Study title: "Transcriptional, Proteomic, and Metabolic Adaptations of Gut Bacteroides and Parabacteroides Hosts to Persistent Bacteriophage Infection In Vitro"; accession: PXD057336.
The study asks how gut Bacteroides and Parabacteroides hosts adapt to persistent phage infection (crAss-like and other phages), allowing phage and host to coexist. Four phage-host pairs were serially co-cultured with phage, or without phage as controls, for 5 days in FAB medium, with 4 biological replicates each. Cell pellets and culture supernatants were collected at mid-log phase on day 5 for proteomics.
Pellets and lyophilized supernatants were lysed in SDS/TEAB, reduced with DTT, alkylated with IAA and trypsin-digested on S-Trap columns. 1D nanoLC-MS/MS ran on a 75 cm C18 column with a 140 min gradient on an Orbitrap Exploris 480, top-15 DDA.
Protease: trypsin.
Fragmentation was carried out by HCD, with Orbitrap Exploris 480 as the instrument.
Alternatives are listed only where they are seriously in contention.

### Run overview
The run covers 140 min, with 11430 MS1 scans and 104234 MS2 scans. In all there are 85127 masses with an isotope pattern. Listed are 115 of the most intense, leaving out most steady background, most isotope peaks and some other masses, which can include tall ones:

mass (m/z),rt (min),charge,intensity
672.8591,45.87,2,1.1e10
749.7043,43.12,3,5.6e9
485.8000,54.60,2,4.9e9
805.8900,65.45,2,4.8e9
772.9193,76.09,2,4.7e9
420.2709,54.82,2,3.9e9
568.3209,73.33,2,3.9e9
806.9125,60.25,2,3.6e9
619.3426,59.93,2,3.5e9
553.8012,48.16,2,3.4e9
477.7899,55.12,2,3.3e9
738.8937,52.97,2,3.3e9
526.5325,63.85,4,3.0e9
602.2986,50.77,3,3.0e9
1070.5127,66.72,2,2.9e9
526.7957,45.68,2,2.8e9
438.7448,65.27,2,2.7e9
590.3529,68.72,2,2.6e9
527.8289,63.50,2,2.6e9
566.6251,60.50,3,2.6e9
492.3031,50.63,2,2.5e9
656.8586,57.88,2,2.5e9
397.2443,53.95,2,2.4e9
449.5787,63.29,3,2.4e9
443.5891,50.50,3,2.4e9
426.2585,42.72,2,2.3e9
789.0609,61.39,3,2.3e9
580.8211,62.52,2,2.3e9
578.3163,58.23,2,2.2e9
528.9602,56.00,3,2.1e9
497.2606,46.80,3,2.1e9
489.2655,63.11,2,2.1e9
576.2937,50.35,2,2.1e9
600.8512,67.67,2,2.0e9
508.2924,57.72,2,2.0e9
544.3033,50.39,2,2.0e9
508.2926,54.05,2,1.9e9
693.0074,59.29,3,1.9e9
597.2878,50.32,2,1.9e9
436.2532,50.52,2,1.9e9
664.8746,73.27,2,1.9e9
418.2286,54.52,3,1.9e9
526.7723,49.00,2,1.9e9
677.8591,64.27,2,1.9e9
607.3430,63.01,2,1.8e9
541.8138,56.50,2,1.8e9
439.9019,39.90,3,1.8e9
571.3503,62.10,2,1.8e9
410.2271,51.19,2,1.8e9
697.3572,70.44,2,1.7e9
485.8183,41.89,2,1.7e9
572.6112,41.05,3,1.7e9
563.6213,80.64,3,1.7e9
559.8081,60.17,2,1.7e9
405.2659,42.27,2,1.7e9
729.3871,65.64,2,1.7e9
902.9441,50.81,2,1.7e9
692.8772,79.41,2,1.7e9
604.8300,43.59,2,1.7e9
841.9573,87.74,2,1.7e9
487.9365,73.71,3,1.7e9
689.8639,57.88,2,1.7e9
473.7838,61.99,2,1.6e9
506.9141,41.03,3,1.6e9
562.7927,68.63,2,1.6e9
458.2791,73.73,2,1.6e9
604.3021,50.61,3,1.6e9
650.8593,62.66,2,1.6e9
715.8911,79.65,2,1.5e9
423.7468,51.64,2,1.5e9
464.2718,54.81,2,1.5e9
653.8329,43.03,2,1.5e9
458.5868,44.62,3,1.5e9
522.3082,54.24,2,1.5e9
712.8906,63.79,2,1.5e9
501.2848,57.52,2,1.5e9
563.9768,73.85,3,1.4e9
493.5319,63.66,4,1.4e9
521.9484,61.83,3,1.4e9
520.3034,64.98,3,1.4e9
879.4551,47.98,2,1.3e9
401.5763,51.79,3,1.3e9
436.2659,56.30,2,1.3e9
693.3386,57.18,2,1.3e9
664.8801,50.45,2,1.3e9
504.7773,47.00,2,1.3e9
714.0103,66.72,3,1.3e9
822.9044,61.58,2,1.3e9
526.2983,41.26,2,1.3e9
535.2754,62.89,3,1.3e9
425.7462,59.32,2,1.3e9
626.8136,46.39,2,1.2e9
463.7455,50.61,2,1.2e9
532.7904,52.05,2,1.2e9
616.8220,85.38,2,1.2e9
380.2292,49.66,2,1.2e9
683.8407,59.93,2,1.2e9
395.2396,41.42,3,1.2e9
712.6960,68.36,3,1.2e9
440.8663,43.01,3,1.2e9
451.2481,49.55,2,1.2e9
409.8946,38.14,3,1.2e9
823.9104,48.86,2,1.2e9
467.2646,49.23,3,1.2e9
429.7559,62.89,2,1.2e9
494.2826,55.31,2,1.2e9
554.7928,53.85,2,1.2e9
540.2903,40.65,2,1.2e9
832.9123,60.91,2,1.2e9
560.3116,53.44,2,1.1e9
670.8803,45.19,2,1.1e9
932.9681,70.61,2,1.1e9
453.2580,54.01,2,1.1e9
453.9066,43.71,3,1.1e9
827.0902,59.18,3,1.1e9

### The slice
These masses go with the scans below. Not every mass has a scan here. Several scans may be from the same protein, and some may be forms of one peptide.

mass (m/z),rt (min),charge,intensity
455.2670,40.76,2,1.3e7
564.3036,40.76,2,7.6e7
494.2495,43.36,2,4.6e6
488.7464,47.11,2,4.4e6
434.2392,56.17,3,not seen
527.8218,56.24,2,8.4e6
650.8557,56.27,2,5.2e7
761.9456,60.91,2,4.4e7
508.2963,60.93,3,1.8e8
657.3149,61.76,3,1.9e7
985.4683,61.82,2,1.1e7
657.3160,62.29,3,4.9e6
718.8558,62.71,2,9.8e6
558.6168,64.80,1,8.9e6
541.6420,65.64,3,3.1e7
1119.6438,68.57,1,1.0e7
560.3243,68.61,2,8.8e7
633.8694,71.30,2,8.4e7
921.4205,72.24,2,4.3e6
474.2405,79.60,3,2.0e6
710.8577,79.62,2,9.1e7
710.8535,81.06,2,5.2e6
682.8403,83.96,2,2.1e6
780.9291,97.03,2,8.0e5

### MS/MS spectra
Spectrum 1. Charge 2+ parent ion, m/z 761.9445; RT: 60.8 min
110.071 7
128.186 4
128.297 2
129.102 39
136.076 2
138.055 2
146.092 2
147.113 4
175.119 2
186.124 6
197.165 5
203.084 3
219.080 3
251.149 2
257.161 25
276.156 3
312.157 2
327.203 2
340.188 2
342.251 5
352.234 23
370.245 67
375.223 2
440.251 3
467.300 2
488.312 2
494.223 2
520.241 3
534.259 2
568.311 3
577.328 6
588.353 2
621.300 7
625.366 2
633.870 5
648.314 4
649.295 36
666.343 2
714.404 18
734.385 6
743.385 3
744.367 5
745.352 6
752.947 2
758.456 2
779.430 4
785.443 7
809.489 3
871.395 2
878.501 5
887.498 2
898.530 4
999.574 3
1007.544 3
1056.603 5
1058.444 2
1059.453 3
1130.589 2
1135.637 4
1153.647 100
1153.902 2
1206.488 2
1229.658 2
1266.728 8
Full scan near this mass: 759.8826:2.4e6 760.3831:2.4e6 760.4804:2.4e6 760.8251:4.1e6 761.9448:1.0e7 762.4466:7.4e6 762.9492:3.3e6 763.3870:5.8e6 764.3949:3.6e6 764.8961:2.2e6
Interpretation: AGKLPGTLAPELVEK
P(correct): 0.99
Protein: 2-oxoglutarate carboxylase large subunit (cfiA, A0A6N2TGH1, Bacteroides intestinalis)
Fragment matches:
* 147.113 = y1
* 276.156 = y2
* 375.223 = y3
* 488.312 = y4
* 714.404 = y6
* 785.443 = y7
* 898.530 = y8
* 999.574 = y9
* 1056.603 = y10
* 1153.647 = y11
* 577.328 = y11++
* 1266.728 = y12
* 633.870 = y12++
* 257.161 = b3
* 370.245 = b4
* 467.300 = b5
* 625.366 = b7
* 809.489 = b9
* 129.102 = y1-H2O
* 1135.637 = y11-H2O
* 352.234 = b4-H2O
* 342.251 = a4
* 752.947 = prec-H2O++
* 186.124 = int. GK
* 340.188 = int. PEL
* 440.251 = int. PGTLA

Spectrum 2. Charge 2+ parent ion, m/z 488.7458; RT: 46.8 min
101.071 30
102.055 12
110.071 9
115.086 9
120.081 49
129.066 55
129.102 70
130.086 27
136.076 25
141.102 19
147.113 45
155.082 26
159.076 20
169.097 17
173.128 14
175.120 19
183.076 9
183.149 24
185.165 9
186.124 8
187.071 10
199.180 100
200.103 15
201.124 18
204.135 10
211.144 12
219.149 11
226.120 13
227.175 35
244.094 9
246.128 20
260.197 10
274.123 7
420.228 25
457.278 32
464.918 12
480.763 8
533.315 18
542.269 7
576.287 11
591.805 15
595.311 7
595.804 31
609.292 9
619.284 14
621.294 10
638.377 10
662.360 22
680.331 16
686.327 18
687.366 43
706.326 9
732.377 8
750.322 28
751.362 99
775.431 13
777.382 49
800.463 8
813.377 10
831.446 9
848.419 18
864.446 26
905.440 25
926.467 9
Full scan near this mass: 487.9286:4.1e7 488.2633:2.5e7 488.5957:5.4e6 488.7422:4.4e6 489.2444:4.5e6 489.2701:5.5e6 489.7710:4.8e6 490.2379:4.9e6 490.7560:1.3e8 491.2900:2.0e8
Interpretation: AGADEIC[+57.0215]IK
P(correct): 0.90
Protein: 2-oxoglutarate carboxylase large subunit (cfiA, A0A6N2TGH1, Bacteroides intestinalis)
Fragment matches:
* 147.113 = y1
* 260.197 = y2
* 420.228 = y3
* 533.315 = y4
* 662.360 = y5
* 777.382 = y6
* 848.419 = y7
* 905.440 = y8
* 129.066 = b2
* 200.103 = b3
* 129.102 = y1-H2O
* 130.086 = y1-NH3
* 101.071 = a2
* 244.094 = int. GAD
* 102.055 = Imm-E

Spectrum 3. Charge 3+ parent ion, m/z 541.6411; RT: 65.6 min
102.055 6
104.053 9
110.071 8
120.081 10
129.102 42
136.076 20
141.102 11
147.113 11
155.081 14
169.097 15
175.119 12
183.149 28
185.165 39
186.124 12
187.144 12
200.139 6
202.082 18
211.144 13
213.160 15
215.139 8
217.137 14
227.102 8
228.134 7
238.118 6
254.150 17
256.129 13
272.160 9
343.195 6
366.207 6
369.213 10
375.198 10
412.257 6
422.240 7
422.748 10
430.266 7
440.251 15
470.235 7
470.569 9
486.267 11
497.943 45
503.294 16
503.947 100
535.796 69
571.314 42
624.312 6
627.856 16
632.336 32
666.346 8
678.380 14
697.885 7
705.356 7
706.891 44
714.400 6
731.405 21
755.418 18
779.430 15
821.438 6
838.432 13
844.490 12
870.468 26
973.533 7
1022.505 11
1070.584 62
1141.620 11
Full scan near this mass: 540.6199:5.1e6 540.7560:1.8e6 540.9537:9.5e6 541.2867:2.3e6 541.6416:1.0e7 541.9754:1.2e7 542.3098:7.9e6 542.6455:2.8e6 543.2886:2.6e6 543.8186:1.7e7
Interpretation: LPGTLAPELVEKAER
P(correct): 0.99
Protein: 2-oxoglutarate carboxylase large subunit (cfiA, A0A6N2TGH1, Bacteroides intestinalis)
Fragment matches:
* 175.119 = y1
* 375.198 = y3
* 503.294 = y4
* 632.336 = y5
* 731.405 = y6
* 366.207 = y6++
* 844.490 = y7
* 422.748 = y7++
* 973.533 = y8
* 1070.584 = y9
* 535.796 = y9++
* 1141.620 = y10
* 571.314 = y10++
* 627.856 = y11++
* 678.380 = y12++
* 706.891 = y13++
* 755.418 = y14++
* 503.947 = y14+++
* 211.144 = b2
* 369.213 = b4
* 779.430 = b8
* 486.267 = y4-NH3
* 697.885 = y13-H2O++
* 183.149 = a2
* 141.102 = int. AP-CO
* 155.081 = int. PG
* 169.097 = int. AP
* 185.165 = int. LV-CO
* 187.144 = int. TL-CO
* 200.139 = int. KA
* 213.160 = int. LV
* 215.139 = int. TL
* 227.102 = int. PE
* 238.118 = int. PGT-H2O
* 254.150 = int. GTL-H2O
* 256.129 = int. PGT
* 272.160 = int. GTL
* 343.195 = int. GTLA
* 440.251 = int. PGTLA
* 102.055 = Imm-E

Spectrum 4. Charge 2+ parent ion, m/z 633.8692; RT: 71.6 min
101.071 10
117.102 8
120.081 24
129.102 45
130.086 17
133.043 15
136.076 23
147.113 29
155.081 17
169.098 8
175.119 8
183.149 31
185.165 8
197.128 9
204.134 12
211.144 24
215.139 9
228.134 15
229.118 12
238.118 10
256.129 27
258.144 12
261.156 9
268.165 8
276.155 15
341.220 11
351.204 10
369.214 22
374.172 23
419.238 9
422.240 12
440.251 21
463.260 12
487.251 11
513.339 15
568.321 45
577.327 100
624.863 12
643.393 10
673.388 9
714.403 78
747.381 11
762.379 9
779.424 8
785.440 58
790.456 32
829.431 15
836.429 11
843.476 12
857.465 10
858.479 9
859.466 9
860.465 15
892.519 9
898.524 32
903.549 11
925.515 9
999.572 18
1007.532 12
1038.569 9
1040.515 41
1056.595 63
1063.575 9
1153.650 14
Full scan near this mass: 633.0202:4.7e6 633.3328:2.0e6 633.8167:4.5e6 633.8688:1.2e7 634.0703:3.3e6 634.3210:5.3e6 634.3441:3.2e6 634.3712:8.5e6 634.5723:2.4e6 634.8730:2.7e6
Compared with scan 1, this peptide measures about 256.15 Da lighter. Shared peaks include that scan's y2, y6, y7, y8, y9, y10, y11 and y11++. Shifted by that mass: that scan's b5 to 211.144 (b2 here), b7 to 369.214 (b4 here).
Interpretation: LPGTLAPELVEK
P(correct): 0.99
Protein: 2-oxoglutarate carboxylase large subunit (cfiA, A0A6N2TGH1, Bacteroides intestinalis)
Fragment matches:
* 147.113 = y1
* 276.155 = y2
* 714.403 = y6
* 785.440 = y7
* 898.524 = y8
* 999.572 = y9
* 1056.595 = y10
* 1153.650 = y11
* 577.327 = y11++
* 211.144 = b2
* 268.165 = b3
* 369.214 = b4
* 779.424 = b8
* 892.519 = b9
* 129.102 = y1-H2O
* 130.086 = y1-NH3
* 258.144 = y2-H2O
* 568.321 = y11-H2O++
* 351.204 = b4-H2O
* 183.149 = a2
* 341.220 = a4
* 624.863 = prec-H2O++
* 155.081 = int. PG
* 169.098 = int. AP
* 197.128 = int. TL-H2O
* 215.139 = int. TL
* 229.118 = int. VE
* 238.118 = int. PGT-H2O
* 256.129 = int. PGT
* 440.251 = int. PGTLA

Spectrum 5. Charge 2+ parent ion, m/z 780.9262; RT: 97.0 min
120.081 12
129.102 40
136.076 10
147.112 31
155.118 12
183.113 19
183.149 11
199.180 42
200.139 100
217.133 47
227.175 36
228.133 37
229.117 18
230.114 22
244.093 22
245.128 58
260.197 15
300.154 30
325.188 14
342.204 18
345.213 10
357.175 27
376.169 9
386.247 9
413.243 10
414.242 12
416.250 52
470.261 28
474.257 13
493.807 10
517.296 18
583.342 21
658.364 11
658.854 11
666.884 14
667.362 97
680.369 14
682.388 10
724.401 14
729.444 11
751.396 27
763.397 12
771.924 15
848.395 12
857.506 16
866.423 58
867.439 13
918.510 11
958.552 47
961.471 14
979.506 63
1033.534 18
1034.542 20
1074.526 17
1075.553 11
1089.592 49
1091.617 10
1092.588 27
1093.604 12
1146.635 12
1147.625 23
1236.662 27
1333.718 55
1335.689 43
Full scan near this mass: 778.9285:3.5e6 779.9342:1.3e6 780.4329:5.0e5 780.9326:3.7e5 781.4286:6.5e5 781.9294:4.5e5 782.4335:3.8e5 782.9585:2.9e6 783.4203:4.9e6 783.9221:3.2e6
Interpretation: NLPFMTQDQLLIK
P(correct): 0.99
Protein: 2-oxoglutarate carboxylase large subunit (cfiA, A0A6N2TGH1, Bacteroides intestinalis)
Fragment matches:
* 147.112 = y1
* 260.197 = y2
* 729.444 = y6
* 857.506 = y7
* 958.552 = y8
* 1089.592 = y9
* 1236.662 = y10
* 1333.718 = y11
* 667.362 = y11++
* 228.133 = b2
* 325.188 = b3
* 129.102 = y1-H2O
* 658.364 = y11-H2O++
* 658.854 = y11-NH3++
* 200.139 = a2
* 771.924 = prec-H2O++
* 357.175 = int. DQL
* 376.169 = int. PFM
* 470.261 = int. DQLL
* 120.081 = Imm-F

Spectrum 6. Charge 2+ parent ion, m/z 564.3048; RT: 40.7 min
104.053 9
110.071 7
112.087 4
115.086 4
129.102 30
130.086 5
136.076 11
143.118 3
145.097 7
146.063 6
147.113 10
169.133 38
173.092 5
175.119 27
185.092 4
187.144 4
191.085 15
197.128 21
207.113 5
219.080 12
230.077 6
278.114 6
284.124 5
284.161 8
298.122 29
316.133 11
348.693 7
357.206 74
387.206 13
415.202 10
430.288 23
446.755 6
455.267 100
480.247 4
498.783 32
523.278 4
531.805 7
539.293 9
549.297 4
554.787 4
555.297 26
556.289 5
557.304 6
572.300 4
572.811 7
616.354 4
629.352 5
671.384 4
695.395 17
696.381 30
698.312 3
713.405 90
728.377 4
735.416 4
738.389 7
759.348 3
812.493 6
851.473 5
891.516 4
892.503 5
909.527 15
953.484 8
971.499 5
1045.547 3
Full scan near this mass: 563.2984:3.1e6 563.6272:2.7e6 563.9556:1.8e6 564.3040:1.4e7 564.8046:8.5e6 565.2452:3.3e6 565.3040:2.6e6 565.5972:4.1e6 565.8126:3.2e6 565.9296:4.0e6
Interpretation: MSPVPADVRR
P(correct): 0.99
Protein: 2-oxoglutarate carboxylase large subunit (cfiA, A0A6N2TGH1, Bacteroides intestinalis)
Fragment matches:
* 175.119 = y1
* 430.288 = y3
* 616.354 = y5
* 713.405 = y6
* 357.206 = y6++
* 909.527 = y8
* 455.267 = y8++
* 498.783 = y9++
* 219.080 = b2
* 316.133 = b3
* 415.202 = b4
* 698.312 = b7
* 953.484 = b9
* 695.395 = y6-H2O
* 696.381 = y6-NH3
* 348.693 = y6-NH3++
* 891.516 = y8-H2O
* 892.503 = y8-NH3
* 446.755 = y8-NH3++
* 298.122 = b3-H2O
* 191.085 = a2
* 387.206 = a4
* 555.297 = prec-H2O++
* 169.133 = int. PV-CO
* 185.092 = int. SP
* 197.128 = int. PV
* 284.124 = int. PAD
* 284.161 = int. SPV
* 480.247 = int. PVPAD
* 539.293 = int. PADVR
* 104.053 = Imm-M
* 112.087 = Imm-R-NH3

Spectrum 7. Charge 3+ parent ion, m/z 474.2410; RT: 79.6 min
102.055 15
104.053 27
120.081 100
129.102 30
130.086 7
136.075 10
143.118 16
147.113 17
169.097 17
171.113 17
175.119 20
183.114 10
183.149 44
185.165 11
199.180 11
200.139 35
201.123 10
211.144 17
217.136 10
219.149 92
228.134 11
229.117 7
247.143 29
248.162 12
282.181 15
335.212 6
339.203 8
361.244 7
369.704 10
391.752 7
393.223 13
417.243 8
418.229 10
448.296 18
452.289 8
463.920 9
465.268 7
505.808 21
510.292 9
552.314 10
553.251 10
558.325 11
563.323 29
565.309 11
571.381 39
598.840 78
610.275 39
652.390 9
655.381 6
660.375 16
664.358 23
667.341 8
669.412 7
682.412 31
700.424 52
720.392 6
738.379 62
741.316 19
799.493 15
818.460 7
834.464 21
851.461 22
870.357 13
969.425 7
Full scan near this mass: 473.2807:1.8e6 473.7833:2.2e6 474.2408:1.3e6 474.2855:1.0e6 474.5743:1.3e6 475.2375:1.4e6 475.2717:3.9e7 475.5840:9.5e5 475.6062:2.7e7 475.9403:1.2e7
Interpretation: VAPAIVEMGC[+57.0215]FAR
P(correct): 0.99
Protein: 2-oxoglutarate carboxylase large subunit (cfiA, A0A6N2TGH1, Bacteroides intestinalis)
Fragment matches:
* 175.119 = y1
* 393.223 = y3
* 553.251 = y4
* 610.275 = y5
* 741.316 = y6
* 870.357 = y7
* 969.425 = y8
* 171.113 = b2
* 339.203 = b4
* 452.289 = b5
* 143.118 = a2
* 282.181 = int. PAI
* 510.292 = int. PAIVE
* 102.055 = Imm-E
* 104.053 = Imm-M
* 120.081 = Imm-F

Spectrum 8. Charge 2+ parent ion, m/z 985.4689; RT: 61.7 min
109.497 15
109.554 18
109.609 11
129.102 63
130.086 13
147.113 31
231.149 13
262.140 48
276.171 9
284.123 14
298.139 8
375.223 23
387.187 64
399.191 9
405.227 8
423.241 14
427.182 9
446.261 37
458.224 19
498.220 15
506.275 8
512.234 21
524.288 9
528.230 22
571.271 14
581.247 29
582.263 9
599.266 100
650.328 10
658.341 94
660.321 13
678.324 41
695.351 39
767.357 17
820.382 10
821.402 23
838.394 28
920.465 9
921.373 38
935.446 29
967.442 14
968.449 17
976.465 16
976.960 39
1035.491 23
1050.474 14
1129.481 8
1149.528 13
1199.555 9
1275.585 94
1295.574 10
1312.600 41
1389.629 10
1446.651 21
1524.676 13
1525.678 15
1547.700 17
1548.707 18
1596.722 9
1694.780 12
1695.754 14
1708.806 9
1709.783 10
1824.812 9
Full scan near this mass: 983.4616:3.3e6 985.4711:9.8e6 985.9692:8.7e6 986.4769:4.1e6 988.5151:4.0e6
Interpretation: KFFTGNPQDNYPDALDK
P(correct): 0.99
Protein: 2-oxoglutarate carboxylase large subunit (cfiA, A0A6N2TGH1, Bacteroides intestinalis)
Fragment matches:
* 147.113 = y1
* 262.140 = y2
* 375.223 = y3
* 446.261 = y4
* 658.341 = y6
* 821.402 = y7
* 935.446 = y8
* 1050.474 = y9
* 1275.585 = y11
* 1389.629 = y12
* 1446.651 = y13
* 1547.700 = y14
* 1694.780 = y15
* 276.171 = b2
* 423.241 = b3
* 524.288 = b4
* 695.351 = b6
* 920.465 = b8
* 1035.491 = b9
* 1149.528 = b10
* 1312.600 = b11
* 1524.676 = b13
* 1708.806 = b15
* 129.102 = y1-H2O
* 130.086 = y1-NH3
* 1824.812 = y16-NH3
* 405.227 = b3-H2O
* 506.275 = b4-H2O
* 678.324 = b6-NH3
* 1295.574 = b11-NH3
* 976.465 = prec-H2O++
* 976.960 = prec-NH3++
* 284.123 = int. PDA
* 512.234 = int. PDALD
* 1525.678 = b13 iso1
* 1548.707 = y14 iso1

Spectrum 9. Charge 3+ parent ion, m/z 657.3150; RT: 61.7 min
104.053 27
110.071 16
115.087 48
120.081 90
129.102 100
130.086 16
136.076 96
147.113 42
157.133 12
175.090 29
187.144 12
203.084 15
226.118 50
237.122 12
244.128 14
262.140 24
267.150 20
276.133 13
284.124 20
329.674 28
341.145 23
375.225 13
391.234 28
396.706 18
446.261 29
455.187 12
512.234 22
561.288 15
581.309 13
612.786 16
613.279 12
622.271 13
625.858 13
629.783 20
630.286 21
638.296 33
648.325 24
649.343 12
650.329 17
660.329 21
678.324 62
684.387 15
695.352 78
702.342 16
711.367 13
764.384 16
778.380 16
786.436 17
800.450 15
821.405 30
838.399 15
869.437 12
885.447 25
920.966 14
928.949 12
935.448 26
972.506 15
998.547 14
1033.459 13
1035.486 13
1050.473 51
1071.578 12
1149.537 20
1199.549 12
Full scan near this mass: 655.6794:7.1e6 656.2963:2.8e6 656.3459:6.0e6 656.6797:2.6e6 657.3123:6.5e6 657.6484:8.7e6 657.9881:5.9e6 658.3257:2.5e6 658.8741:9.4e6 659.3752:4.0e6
The same neutral mass as scan 8, at another charge and at about the same time. Shared peaks include that scan's b10, y1, y2, y3, y4, y7, y8 and y9.
Interpretation: KFFTGNPQDNYPDALDK
P(correct): 0.99
Protein: 2-oxoglutarate carboxylase large subunit (cfiA, A0A6N2TGH1, Bacteroides intestinalis)
Fragment matches:
* 147.113 = y1
* 262.140 = y2
* 375.225 = y3
* 446.261 = y4
* 561.288 = y5
* 329.674 = y6++
* 821.405 = y7
* 935.448 = y8
* 1050.473 = y9
* 638.296 = y11++
* 581.309 = b5
* 695.352 = b6
* 396.706 = b7++
* 1035.486 = b9
* 1149.537 = b10
* 129.102 = y1-H2O
* 130.086 = y1-NH3
* 244.128 = y2-H2O
* 629.783 = y11-NH3++
* 678.324 = b6-NH3
* 226.118 = int. PQ
* 284.124 = int. PDA
* 341.145 = int. PQD
* 455.187 = int. NPQD
* 512.234 = int. PDALD
* 120.081 = Imm-F
* 136.076 = Imm-Y
* 630.286 = y11-NH3++ iso1

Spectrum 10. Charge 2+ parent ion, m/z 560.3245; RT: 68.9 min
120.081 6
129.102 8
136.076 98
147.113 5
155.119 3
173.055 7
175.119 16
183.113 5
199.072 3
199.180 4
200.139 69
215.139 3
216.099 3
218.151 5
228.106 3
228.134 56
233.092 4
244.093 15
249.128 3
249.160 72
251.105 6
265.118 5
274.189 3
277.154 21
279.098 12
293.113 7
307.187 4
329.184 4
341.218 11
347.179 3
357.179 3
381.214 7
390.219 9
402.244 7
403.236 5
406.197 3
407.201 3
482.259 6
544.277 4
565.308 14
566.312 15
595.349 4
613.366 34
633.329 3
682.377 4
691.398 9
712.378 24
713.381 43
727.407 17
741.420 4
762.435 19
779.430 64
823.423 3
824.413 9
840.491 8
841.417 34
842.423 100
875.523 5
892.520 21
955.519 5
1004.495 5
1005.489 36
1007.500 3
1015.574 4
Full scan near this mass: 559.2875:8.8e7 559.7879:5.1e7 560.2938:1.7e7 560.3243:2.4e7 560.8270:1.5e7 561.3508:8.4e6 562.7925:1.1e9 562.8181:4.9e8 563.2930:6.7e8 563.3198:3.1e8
Interpretation: NIIPSITYAK
P(correct): 0.99
Protein: 2-oxoglutarate carboxylase large subunit (cfiA, A0A6N2TGH1, Bacteroides intestinalis)
Fragment matches:
* 147.113 = y1
* 218.151 = y2
* 381.214 = y3
* 482.259 = y4
* 595.349 = y5
* 682.377 = y6
* 779.430 = y7
* 390.219 = y7++
* 892.520 = y8
* 228.134 = b2
* 341.218 = b3
* 129.102 = y1-H2O
* 955.519 = b9-H2O
* 200.139 = a2
* 633.329 = int. PSITYA
* 136.076 = Imm-Y

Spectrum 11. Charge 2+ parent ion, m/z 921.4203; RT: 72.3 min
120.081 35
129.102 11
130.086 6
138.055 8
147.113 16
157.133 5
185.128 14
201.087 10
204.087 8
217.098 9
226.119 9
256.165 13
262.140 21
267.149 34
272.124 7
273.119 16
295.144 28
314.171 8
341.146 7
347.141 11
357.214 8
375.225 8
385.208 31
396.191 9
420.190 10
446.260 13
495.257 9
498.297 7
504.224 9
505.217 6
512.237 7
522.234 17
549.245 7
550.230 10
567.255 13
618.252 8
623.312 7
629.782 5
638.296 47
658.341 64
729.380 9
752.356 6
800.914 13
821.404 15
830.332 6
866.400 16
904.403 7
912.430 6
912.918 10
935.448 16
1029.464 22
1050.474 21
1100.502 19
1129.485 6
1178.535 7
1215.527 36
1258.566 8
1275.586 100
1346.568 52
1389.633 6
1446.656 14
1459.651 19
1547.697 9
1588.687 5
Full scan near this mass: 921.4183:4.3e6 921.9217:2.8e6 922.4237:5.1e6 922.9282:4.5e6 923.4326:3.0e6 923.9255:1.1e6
Relative to scan 9, this peptide measures about 128.10 Da lighter. Recurring here: that scan's y1, y2, y3, y4, y7, y8, y9 and y11++. Moved by the same mass: that scan's b6 to 567.255 (b5 here).
Interpretation: FFTGNPQDNYPDALDK
P(correct): 0.99
Protein: 2-oxoglutarate carboxylase large subunit (cfiA, A0A6N2TGH1, Bacteroides intestinalis)
Fragment matches:
* 147.113 = y1
* 262.140 = y2
* 375.225 = y3
* 446.260 = y4
* 658.341 = y6
* 821.404 = y7
* 935.448 = y8
* 1050.474 = y9
* 1178.535 = y10
* 1275.586 = y11
* 638.296 = y11++
* 1389.633 = y12
* 1446.656 = y13
* 1547.697 = y14
* 295.144 = b2
* 396.191 = b3
* 567.255 = b5
* 129.102 = y1-H2O
* 130.086 = y1-NH3
* 357.214 = y3-H2O
* 1258.566 = y11-NH3
* 629.782 = y11-NH3++
* 549.245 = b5-H2O
* 550.230 = b5-NH3
* 267.149 = a2
* 157.133 = int. AL-CO
* 185.128 = int. AL
* 226.119 = int. PQ
* 273.119 = int. TGN
* 341.146 = int. PQD
* 420.190 = int. FTGN
* 512.237 = int. PDALD
* 618.252 = int. PQDNY
* 120.081 = Imm-F

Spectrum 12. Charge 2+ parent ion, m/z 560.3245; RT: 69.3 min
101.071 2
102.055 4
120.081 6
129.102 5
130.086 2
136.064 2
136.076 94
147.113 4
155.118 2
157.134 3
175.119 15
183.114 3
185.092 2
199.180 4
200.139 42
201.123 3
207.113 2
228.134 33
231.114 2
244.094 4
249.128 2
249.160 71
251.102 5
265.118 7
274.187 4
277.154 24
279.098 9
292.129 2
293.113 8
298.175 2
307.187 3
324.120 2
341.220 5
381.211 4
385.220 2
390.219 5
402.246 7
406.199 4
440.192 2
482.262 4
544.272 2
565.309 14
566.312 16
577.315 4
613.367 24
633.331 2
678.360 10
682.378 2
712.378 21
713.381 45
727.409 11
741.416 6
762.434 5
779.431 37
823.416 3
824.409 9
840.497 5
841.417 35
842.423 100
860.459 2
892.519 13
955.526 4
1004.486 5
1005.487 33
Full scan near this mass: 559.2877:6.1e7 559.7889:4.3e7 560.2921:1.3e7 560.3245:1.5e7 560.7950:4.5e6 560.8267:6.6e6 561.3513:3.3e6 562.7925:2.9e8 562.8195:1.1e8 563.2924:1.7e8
Same precursor as scan 10 and at about the same time. The peaks in common include that scan's b3, y1, y3, y4, y6, y7, y7++ and y8.
Interpretation: NIIPSITYAK
P(correct): 0.99
Protein: 2-oxoglutarate carboxylase large subunit (cfiA, A0A6N2TGH1, Bacteroides intestinalis)
Fragment matches:
* 147.113 = y1
* 381.211 = y3
* 482.262 = y4
* 298.175 = y5++
* 682.378 = y6
* 779.431 = y7
* 390.219 = y7++
* 892.519 = y8
* 228.134 = b2
* 341.220 = b3
* 129.102 = y1-H2O
* 130.086 = y1-NH3
* 201.123 = y2-NH3
* 955.526 = b9-H2O
* 200.139 = a2
* 136.076 = Imm-Y

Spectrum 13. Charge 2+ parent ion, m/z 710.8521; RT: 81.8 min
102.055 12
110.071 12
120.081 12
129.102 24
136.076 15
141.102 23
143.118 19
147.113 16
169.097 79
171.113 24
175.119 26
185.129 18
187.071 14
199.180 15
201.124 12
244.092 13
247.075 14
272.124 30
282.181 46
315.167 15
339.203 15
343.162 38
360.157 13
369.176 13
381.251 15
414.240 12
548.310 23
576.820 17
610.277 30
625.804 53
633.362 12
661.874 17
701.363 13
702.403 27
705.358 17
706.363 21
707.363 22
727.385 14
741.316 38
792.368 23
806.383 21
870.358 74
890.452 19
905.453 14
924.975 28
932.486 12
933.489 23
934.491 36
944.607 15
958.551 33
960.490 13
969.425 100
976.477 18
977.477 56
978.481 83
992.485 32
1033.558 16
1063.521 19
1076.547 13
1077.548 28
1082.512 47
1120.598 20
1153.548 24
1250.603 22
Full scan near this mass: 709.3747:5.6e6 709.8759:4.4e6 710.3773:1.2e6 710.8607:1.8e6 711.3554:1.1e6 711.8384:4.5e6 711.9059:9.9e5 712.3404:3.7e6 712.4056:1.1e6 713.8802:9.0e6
Same neutral mass as scan 7, in a different charge state, but 2 min later. Shared peaks include scan 7's b2, b4, y1, y5, y6, y7 and y8.
Interpretation: VAPAIVEMGC[+57.0215]FAR
P(correct): 0.90
Protein: 2-oxoglutarate carboxylase large subunit (cfiA, A0A6N2TGH1, Bacteroides intestinalis)
Fragment matches:
* 175.119 = y1
* 610.277 = y5
* 741.316 = y6
* 870.358 = y7
* 969.425 = y8
* 1082.512 = y9
* 1153.548 = y10
* 1250.603 = y11
* 625.804 = y11++
* 171.113 = b2
* 339.203 = b4
* 143.118 = a2
* 282.181 = int. PAI
* 381.251 = int. PAIV
* 102.055 = Imm-E
* 120.081 = Imm-F
Probable co-eluting peptide: MDLASLTEQVC[+57.0215]R (2+), giving b2 247.075, b3 360.157, y6 792.368, y7 905.453, y8 992.485, y9 1063.521

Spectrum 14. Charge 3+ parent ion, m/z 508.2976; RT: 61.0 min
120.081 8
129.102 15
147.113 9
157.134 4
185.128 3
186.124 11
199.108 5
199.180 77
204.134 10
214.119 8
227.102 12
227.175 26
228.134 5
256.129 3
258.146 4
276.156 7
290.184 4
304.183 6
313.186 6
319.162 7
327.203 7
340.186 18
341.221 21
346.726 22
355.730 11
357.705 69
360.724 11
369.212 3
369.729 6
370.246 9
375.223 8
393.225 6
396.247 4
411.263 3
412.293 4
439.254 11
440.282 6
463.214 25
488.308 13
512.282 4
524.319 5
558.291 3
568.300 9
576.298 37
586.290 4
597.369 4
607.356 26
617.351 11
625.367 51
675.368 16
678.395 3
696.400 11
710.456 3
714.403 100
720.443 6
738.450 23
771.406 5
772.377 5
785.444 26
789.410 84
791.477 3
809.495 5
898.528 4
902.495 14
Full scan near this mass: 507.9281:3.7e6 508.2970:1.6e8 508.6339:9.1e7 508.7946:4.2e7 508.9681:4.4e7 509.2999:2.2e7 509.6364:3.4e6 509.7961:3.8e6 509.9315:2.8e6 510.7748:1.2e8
The same neutral mass as scan 1, at another charge and at about the same time. The peaks in common include that scan's b9, y1, y2, y3, y4, y6, y7 and y8.
Interpretation: AGKLPGTLAPELVEK
P(correct): 0.99
Protein: 2-oxoglutarate carboxylase large subunit (cfiA, A0A6N2TGH1, Bacteroides intestinalis)
Fragment matches:
* 147.113 = y1
* 276.156 = y2
* 375.223 = y3
* 488.308 = y4
* 617.351 = y5
* 714.403 = y6
* 357.705 = y6++
* 785.444 = y7
* 393.225 = y7++
* 898.528 = y8
* 370.246 = b4
* 524.319 = b6
* 625.367 = b7
* 313.186 = b7++
* 738.450 = b8
* 369.729 = b8++
* 809.495 = b9
* 129.102 = y1-H2O
* 258.146 = y2-H2O
* 696.400 = y6-H2O
* 120.081 = b3-H2O++
* 607.356 = b7-H2O
* 304.183 = b7-H2O++
* 720.443 = b8-H2O
* 360.724 = b8-H2O++
* 791.477 = b9-H2O
* 396.247 = b9-H2O++
* 597.369 = a7
* 710.456 = a8
* 157.134 = int. LA-CO
* 185.128 = int. LA
* 186.124 = int. GK
* 199.108 = int. PE-CO
* 227.102 = int. PE
* 256.129 = int. PGT
* 340.186 = int. PEL
* 369.212 = int. LPGT
* 439.254 = int. PELV
* 568.300 = int. PELVE
Probable co-eluting peptide: IINVLGSDGK (2+), giving y2 204.134, b2 227.175, y3 319.162, b3 341.221, y5 463.214, y6 576.298, y7 675.368, y8 789.410, y9 902.495

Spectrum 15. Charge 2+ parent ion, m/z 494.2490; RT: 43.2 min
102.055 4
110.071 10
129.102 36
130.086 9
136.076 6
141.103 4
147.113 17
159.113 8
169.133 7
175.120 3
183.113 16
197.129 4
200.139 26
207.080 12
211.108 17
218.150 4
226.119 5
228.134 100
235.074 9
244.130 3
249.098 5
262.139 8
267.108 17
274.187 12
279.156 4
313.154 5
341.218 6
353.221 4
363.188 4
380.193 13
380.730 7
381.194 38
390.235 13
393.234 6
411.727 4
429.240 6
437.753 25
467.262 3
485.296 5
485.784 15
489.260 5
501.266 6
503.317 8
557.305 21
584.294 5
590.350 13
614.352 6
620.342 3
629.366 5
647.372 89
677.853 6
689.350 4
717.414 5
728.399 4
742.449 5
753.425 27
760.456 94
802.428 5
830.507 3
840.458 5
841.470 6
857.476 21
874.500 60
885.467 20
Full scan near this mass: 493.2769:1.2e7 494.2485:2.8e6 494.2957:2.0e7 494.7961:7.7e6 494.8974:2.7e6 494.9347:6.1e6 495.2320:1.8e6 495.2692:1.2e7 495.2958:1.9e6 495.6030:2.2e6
Interpretation: M[+15.9949]SPVPADVR
P(correct): 0.90
Protein: 2-oxoglutarate carboxylase large subunit (cfiA, A0A6N2TGH1, Bacteroides intestinalis)
Fragment matches:
* 175.120 = y1
* 274.187 = y2
* 557.305 = y5
* 279.156 = y5++
* 753.425 = y7
* 840.458 = y8
* 235.074 = b2
* 411.727 = y8-H2O++
* 207.080 = a2

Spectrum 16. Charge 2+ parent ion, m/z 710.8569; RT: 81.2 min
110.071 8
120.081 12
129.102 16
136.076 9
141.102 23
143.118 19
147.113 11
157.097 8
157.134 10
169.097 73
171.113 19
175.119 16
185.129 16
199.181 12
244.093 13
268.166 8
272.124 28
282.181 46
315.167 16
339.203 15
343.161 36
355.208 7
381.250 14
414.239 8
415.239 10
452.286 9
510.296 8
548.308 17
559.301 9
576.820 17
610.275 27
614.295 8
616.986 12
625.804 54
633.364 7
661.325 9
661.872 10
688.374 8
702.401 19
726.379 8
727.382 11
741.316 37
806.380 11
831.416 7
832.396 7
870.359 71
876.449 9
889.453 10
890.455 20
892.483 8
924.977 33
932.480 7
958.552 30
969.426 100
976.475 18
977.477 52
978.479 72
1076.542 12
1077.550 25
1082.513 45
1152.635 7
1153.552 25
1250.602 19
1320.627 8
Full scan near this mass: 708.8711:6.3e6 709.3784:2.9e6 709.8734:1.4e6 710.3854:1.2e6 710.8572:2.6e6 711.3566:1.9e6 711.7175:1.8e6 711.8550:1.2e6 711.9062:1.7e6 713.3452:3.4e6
The same neutral mass as scan 7, in a different charge state, but 2 min later. Shared peaks include scan 7's b2, b4, b5, y1, y5, y6, y7 and y8.
Interpretation: VAPAIVEMGC[+57.0215]FAR
P(correct): 0.99
Protein: 2-oxoglutarate carboxylase large subunit (cfiA, A0A6N2TGH1, Bacteroides intestinalis)
Fragment matches:
* 175.119 = y1
* 610.275 = y5
* 741.316 = y6
* 870.359 = y7
* 969.426 = y8
* 1082.513 = y9
* 1153.552 = y10
* 1250.602 = y11
* 625.804 = y11++
* 661.325 = y12++
* 171.113 = b2
* 268.166 = b3
* 339.203 = b4
* 452.286 = b5
* 143.118 = a2
* 282.181 = int. PAI
* 381.250 = int. PAIV
* 510.296 = int. PAIVE
* 120.081 = Imm-F

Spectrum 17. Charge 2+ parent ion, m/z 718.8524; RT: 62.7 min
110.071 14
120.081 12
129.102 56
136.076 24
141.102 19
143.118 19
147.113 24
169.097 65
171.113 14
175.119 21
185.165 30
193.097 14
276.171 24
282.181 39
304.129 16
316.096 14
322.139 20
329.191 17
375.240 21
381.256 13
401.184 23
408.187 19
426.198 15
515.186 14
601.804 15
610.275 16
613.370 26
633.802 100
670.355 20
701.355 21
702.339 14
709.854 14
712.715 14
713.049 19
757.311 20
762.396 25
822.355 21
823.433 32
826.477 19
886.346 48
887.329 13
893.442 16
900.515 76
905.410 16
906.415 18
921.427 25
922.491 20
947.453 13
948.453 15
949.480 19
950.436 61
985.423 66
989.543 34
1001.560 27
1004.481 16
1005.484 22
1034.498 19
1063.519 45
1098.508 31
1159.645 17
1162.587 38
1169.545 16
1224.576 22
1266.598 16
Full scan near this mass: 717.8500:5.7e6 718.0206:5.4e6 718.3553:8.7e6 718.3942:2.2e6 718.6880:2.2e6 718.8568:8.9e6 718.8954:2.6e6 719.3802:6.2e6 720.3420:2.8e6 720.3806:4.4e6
Compared with scan 7, this peptide measures about 15.99 Da heavier. Recurring here: scan 7's b2, y1 and y5. Shifted by that mass: that scan's y6 to 757.311, y7 to 886.346, y8 to 985.423.
Interpretation: VAPAIVEM[+15.9949]GC[+57.0215]FAR
P(correct): 0.99
Protein: 2-oxoglutarate carboxylase large subunit (cfiA, A0A6N2TGH1, Bacteroides intestinalis)
Fragment matches:
* 175.119 = y1
* 610.275 = y5
* 757.311 = y6
* 886.346 = y7
* 985.423 = y8
* 1098.508 = y9
* 1169.545 = y10
* 1266.598 = y11
* 633.802 = y11++
* 171.113 = b2
* 822.355 = y7-CH4SO
* 921.427 = y8-CH4SO
* 601.804 = y11-CH4SO++
* 143.118 = a2
* 709.854 = prec-H2O++
* 282.181 = int. PAI
* 120.081 = Imm-F

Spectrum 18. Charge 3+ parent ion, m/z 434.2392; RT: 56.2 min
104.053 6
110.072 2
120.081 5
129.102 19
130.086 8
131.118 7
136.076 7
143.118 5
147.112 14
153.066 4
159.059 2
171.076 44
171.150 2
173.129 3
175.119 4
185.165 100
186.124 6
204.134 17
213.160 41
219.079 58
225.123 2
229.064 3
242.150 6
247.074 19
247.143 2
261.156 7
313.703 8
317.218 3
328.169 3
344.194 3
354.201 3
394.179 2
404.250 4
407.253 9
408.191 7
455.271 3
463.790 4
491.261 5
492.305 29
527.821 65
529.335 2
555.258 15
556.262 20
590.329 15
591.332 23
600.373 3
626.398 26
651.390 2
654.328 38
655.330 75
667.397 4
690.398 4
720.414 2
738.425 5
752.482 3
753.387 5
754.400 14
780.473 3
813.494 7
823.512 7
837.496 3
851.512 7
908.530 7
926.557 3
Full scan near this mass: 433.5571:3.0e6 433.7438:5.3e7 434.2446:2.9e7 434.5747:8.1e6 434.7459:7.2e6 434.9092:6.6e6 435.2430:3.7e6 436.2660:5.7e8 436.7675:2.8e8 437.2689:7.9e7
Interpretation: DMAGIGRPVSLGK
P(correct): 0.99
Protein: 2-oxoglutarate carboxylase large subunit (cfiA, A0A6N2TGH1, Bacteroides intestinalis)
Fragment matches:
* 147.112 = y1
* 204.134 = y2
* 317.218 = y3
* 404.250 = y4
* 600.373 = y6
* 813.494 = y8
* 407.253 = y8++
* 463.790 = y9++
* 492.305 = y10++
* 527.821 = y11++
* 247.074 = b2
* 129.102 = y1-H2O
* 130.086 = y1-NH3
* 186.124 = y2-H2O
* 229.064 = b2-H2O
* 219.079 = a2
* 242.150 = int. AGI
* 104.053 = Imm-M

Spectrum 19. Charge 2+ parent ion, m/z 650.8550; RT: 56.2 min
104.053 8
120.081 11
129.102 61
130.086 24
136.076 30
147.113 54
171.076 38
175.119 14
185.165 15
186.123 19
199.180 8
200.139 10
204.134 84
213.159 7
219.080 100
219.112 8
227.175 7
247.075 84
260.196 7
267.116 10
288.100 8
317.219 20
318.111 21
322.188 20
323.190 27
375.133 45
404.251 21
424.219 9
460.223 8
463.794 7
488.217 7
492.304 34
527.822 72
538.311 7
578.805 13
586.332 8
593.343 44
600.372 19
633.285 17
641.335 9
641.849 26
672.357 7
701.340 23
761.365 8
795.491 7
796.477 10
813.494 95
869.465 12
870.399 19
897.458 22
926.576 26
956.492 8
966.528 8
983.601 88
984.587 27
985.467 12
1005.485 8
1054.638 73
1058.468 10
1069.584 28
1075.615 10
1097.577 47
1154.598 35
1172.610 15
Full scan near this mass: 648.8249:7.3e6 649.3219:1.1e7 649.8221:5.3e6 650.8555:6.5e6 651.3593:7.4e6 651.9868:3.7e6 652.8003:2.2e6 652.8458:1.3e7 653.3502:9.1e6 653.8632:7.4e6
Same neutral mass as scan 18, in a different charge state and at about the same time. Recurring here: that scan's y2, y3, y4, y6, y8, y9++, y10++ and y11++.
Interpretation: DMAGIGRPVSLGK
P(correct): 0.99
Protein: 2-oxoglutarate carboxylase large subunit (cfiA, A0A6N2TGH1, Bacteroides intestinalis)
Fragment matches:
* 147.113 = y1
* 204.134 = y2
* 317.219 = y3
* 404.251 = y4
* 600.372 = y6
* 813.494 = y8
* 926.576 = y9
* 463.794 = y9++
* 983.601 = y10
* 492.304 = y10++
* 1054.638 = y11
* 527.822 = y11++
* 593.343 = y12++
* 247.075 = b2
* 318.111 = b3
* 375.133 = b4
* 488.217 = b5
* 701.340 = b7
* 897.458 = b9
* 1097.577 = b11
* 1154.598 = b12
* 129.102 = y1-H2O
* 130.086 = y1-NH3
* 186.123 = y2-H2O
* 795.491 = y8-H2O
* 219.080 = a2
* 460.223 = a5
* 869.465 = a9
* 1069.584 = a11
* 641.849 = prec-H2O++
* 104.053 = Imm-M

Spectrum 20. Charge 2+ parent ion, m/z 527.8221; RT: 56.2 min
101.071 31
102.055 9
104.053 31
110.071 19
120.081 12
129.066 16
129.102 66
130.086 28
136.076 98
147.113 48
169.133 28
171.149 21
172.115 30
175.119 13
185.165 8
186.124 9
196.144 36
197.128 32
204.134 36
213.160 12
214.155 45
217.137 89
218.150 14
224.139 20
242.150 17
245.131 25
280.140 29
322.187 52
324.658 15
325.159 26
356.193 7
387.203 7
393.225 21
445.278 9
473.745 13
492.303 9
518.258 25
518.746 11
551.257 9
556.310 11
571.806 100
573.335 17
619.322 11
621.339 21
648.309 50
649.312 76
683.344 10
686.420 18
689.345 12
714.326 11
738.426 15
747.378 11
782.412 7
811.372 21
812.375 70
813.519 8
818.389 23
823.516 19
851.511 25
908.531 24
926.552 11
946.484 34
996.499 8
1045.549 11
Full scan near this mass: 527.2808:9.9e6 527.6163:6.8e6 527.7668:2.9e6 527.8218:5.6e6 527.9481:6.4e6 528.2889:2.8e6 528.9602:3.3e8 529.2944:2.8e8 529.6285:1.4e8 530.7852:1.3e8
Compared with scan 19, the neutral mass is about 246.07 Da lighter. The two peak together, so the shorter may have broken off the longer in the ion source. Shared peaks include that scan's y1, y2 and y10++. Shifted by that mass: scan 19's b4 to 129.066 (b2 here), b5 to 242.150 (b3 here), b11 to 851.511 (b9 here), b12 to 908.531 (b10 here).
Interpretation: AGIGRPVSLGK
P(correct): 0.99
Protein: 2-oxoglutarate carboxylase large subunit (cfiA, A0A6N2TGH1, Bacteroides intestinalis)
Fragment matches:
* 147.113 = y1
* 204.134 = y2
* 492.303 = y10++
* 129.066 = b2
* 242.150 = b3
* 738.426 = b8
* 851.511 = b9
* 908.531 = b10
* 129.102 = y1-H2O
* 130.086 = y1-NH3
* 186.124 = y2-H2O
* 224.139 = b3-H2O
* 101.071 = a2
* 214.155 = a3
* 823.516 = a9

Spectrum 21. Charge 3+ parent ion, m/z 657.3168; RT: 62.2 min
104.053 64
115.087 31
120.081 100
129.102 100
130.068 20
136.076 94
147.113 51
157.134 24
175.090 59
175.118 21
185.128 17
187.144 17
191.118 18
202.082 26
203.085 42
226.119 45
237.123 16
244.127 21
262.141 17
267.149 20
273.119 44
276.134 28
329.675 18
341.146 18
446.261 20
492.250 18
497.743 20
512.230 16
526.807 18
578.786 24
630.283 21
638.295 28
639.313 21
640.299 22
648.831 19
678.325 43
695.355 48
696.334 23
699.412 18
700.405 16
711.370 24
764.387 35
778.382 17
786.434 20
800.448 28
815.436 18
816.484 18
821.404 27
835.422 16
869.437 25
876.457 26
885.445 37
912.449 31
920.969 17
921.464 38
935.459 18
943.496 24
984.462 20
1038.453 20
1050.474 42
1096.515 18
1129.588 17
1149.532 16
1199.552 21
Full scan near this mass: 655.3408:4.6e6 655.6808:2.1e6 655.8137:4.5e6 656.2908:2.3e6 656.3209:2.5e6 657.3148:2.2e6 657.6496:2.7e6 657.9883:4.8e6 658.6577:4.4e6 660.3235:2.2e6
The same neutral mass as scan 8, at another charge and at about the same time. Recurring here: scan 8's b6, b10, y1, y2, y4, y7 and y9.
Interpretation: KFFTGNPQDNYPDALDK
P(correct): 0.99
Protein: 2-oxoglutarate carboxylase large subunit (cfiA, A0A6N2TGH1, Bacteroides intestinalis)
Fragment matches:
* 147.113 = y1
* 262.141 = y2
* 446.261 = y4
* 329.675 = y6++
* 821.404 = y7
* 1050.474 = y9
* 638.295 = y11++
* 695.355 = b6
* 1149.532 = b10
* 129.102 = y1-H2O
* 244.127 = y2-H2O
* 678.325 = b6-NH3
* 273.119 = int. TGN
* 341.146 = int. PQD
* 120.081 = Imm-F
* 136.076 = Imm-Y
Probable co-eluting peptide: MATIDKLTNDGTYSNLSK (3+), giving b2 203.085, y6 711.370, y8 869.437, y9 984.462, y11 1199.552

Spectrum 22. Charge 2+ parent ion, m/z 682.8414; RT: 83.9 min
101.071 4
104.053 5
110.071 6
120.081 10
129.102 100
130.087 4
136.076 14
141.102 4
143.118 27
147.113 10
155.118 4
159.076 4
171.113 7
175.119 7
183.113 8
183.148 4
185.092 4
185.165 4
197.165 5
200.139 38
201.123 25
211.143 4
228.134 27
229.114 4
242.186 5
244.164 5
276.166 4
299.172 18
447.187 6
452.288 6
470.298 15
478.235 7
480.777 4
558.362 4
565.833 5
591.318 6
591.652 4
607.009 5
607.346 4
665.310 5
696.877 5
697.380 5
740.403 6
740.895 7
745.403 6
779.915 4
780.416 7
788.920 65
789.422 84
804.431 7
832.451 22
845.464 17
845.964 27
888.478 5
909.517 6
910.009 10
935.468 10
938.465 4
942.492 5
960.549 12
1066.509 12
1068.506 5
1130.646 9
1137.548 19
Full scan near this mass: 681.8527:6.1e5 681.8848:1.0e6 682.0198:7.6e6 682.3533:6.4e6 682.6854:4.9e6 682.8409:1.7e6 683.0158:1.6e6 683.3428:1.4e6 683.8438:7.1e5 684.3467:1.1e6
Interpretation: NLAMMNVIAMEK
P(correct): 0.99
Protein: 2-oxoglutarate carboxylase large subunit (cfiA, A0A6N2TGH1, Bacteroides intestinalis)
Fragment matches:
* 147.113 = y1
* 478.235 = y4
* 591.318 = y5
* 804.431 = y7
* 935.468 = y8
* 1066.509 = y9
* 1137.548 = y10
* 228.134 = b2
* 299.172 = b3
* 129.102 = y1-H2O
* 130.087 = y1-NH3
* 200.139 = a2
* 104.053 = Imm-M

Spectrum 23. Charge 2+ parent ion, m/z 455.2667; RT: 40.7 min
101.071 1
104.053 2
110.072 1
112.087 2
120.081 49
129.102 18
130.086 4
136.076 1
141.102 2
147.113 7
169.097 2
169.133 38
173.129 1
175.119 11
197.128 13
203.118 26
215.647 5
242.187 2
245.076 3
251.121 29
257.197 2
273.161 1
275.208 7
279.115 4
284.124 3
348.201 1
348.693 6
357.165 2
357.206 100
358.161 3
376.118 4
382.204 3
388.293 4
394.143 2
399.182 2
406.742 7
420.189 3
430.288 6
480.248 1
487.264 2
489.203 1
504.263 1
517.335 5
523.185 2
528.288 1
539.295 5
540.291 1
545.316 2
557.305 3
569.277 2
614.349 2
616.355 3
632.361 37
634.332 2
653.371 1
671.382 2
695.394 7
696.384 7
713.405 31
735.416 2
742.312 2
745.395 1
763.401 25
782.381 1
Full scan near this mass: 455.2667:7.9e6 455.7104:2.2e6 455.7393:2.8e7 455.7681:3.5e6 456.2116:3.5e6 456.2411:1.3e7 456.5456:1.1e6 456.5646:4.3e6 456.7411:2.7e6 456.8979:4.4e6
Compared with scan 6, this peptide measures about 218.08 Da lighter. The two peak together, so the shorter may have broken off the longer in the ion source. The peaks in common include scan 6's y1, y3, y5, y6 and y6++. Moved by the same mass: scan 6's b4 to 197.128 (b2 here), b7 to 480.248 (b5 here), b9 to 735.416 (b7 here).
Interpretation: PVPADVRR
P(correct): 0.99
Protein: 2-oxoglutarate carboxylase large subunit (cfiA, A0A6N2TGH1, Bacteroides intestinalis)
Fragment matches:
* 175.119 = y1
* 430.288 = y3
* 545.316 = y4
* 273.161 = y4++
* 616.355 = y5
* 713.405 = y6
* 357.206 = y6++
* 406.742 = y7++
* 197.128 = b2
* 480.248 = b5
* 735.416 = b7
* 528.288 = y4-NH3
* 695.394 = y6-H2O
* 696.384 = y6-NH3
* 348.201 = y6-H2O++
* 348.693 = y6-NH3++
* 169.133 = a2
* 141.102 = int. PA-CO
* 169.097 = int. PA
* 284.124 = int. PAD
* 539.295 = int. PADVR
* 112.087 = Imm-R-NH3

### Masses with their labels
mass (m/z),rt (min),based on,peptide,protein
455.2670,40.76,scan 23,PVPADVRR,cfiA
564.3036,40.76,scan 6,MSPVPADVRR,cfiA
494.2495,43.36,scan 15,M[+15.9949]SPVPADVR,cfiA
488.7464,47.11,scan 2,AGADEIC[+57.0215]IK,cfiA
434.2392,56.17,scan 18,DMAGIGRPVSLGK,cfiA
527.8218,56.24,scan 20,AGIGRPVSLGK,cfiA
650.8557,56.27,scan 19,DMAGIGRPVSLGK,cfiA
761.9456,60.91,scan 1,AGKLPGTLAPELVEK,cfiA
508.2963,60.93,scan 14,AGKLPGTLAPELVEK,cfiA
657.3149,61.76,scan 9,KFFTGNPQDNYPDALDK,cfiA
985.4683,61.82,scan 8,KFFTGNPQDNYPDALDK,cfiA
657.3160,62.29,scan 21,KFFTGNPQDNYPDALDK,cfiA
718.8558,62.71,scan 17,VAPAIVEM[+15.9949]GC[+57.0215]FAR,cfiA
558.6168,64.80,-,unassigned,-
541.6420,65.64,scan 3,LPGTLAPELVEKAER,cfiA
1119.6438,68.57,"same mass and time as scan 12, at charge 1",NIIPSITYAK,cfiA
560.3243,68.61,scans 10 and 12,NIIPSITYAK,cfiA
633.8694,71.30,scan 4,LPGTLAPELVEK,cfiA
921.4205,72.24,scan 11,FFTGNPQDNYPDALDK,cfiA
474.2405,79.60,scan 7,VAPAIVEMGC[+57.0215]FAR,cfiA
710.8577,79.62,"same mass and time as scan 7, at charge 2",VAPAIVEMGC[+57.0215]FAR,cfiA
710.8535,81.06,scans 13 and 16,VAPAIVEMGC[+57.0215]FAR,cfiA
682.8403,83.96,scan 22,NLAMMNVIAMEK,cfiA
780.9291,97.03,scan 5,NLPFMTQDQLLIK,cfiA

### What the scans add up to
- Scans 1, 2, 3, 4, 5, 6, 7, 8, 9, 10, 11, 12, 13, 14, 15, 16, 17, 18, 19, 20, 21, 22 and 23: 15 peptides of 2-oxoglutarate carboxylase large subunit (cfiA, A0A6N2TGH1, Bacteroides intestinalis). These scans cover residues 31-43, 92-101, 126-135, 168-189, 329-341, 368-379, 399-416 and 420-436 of its 611 residues.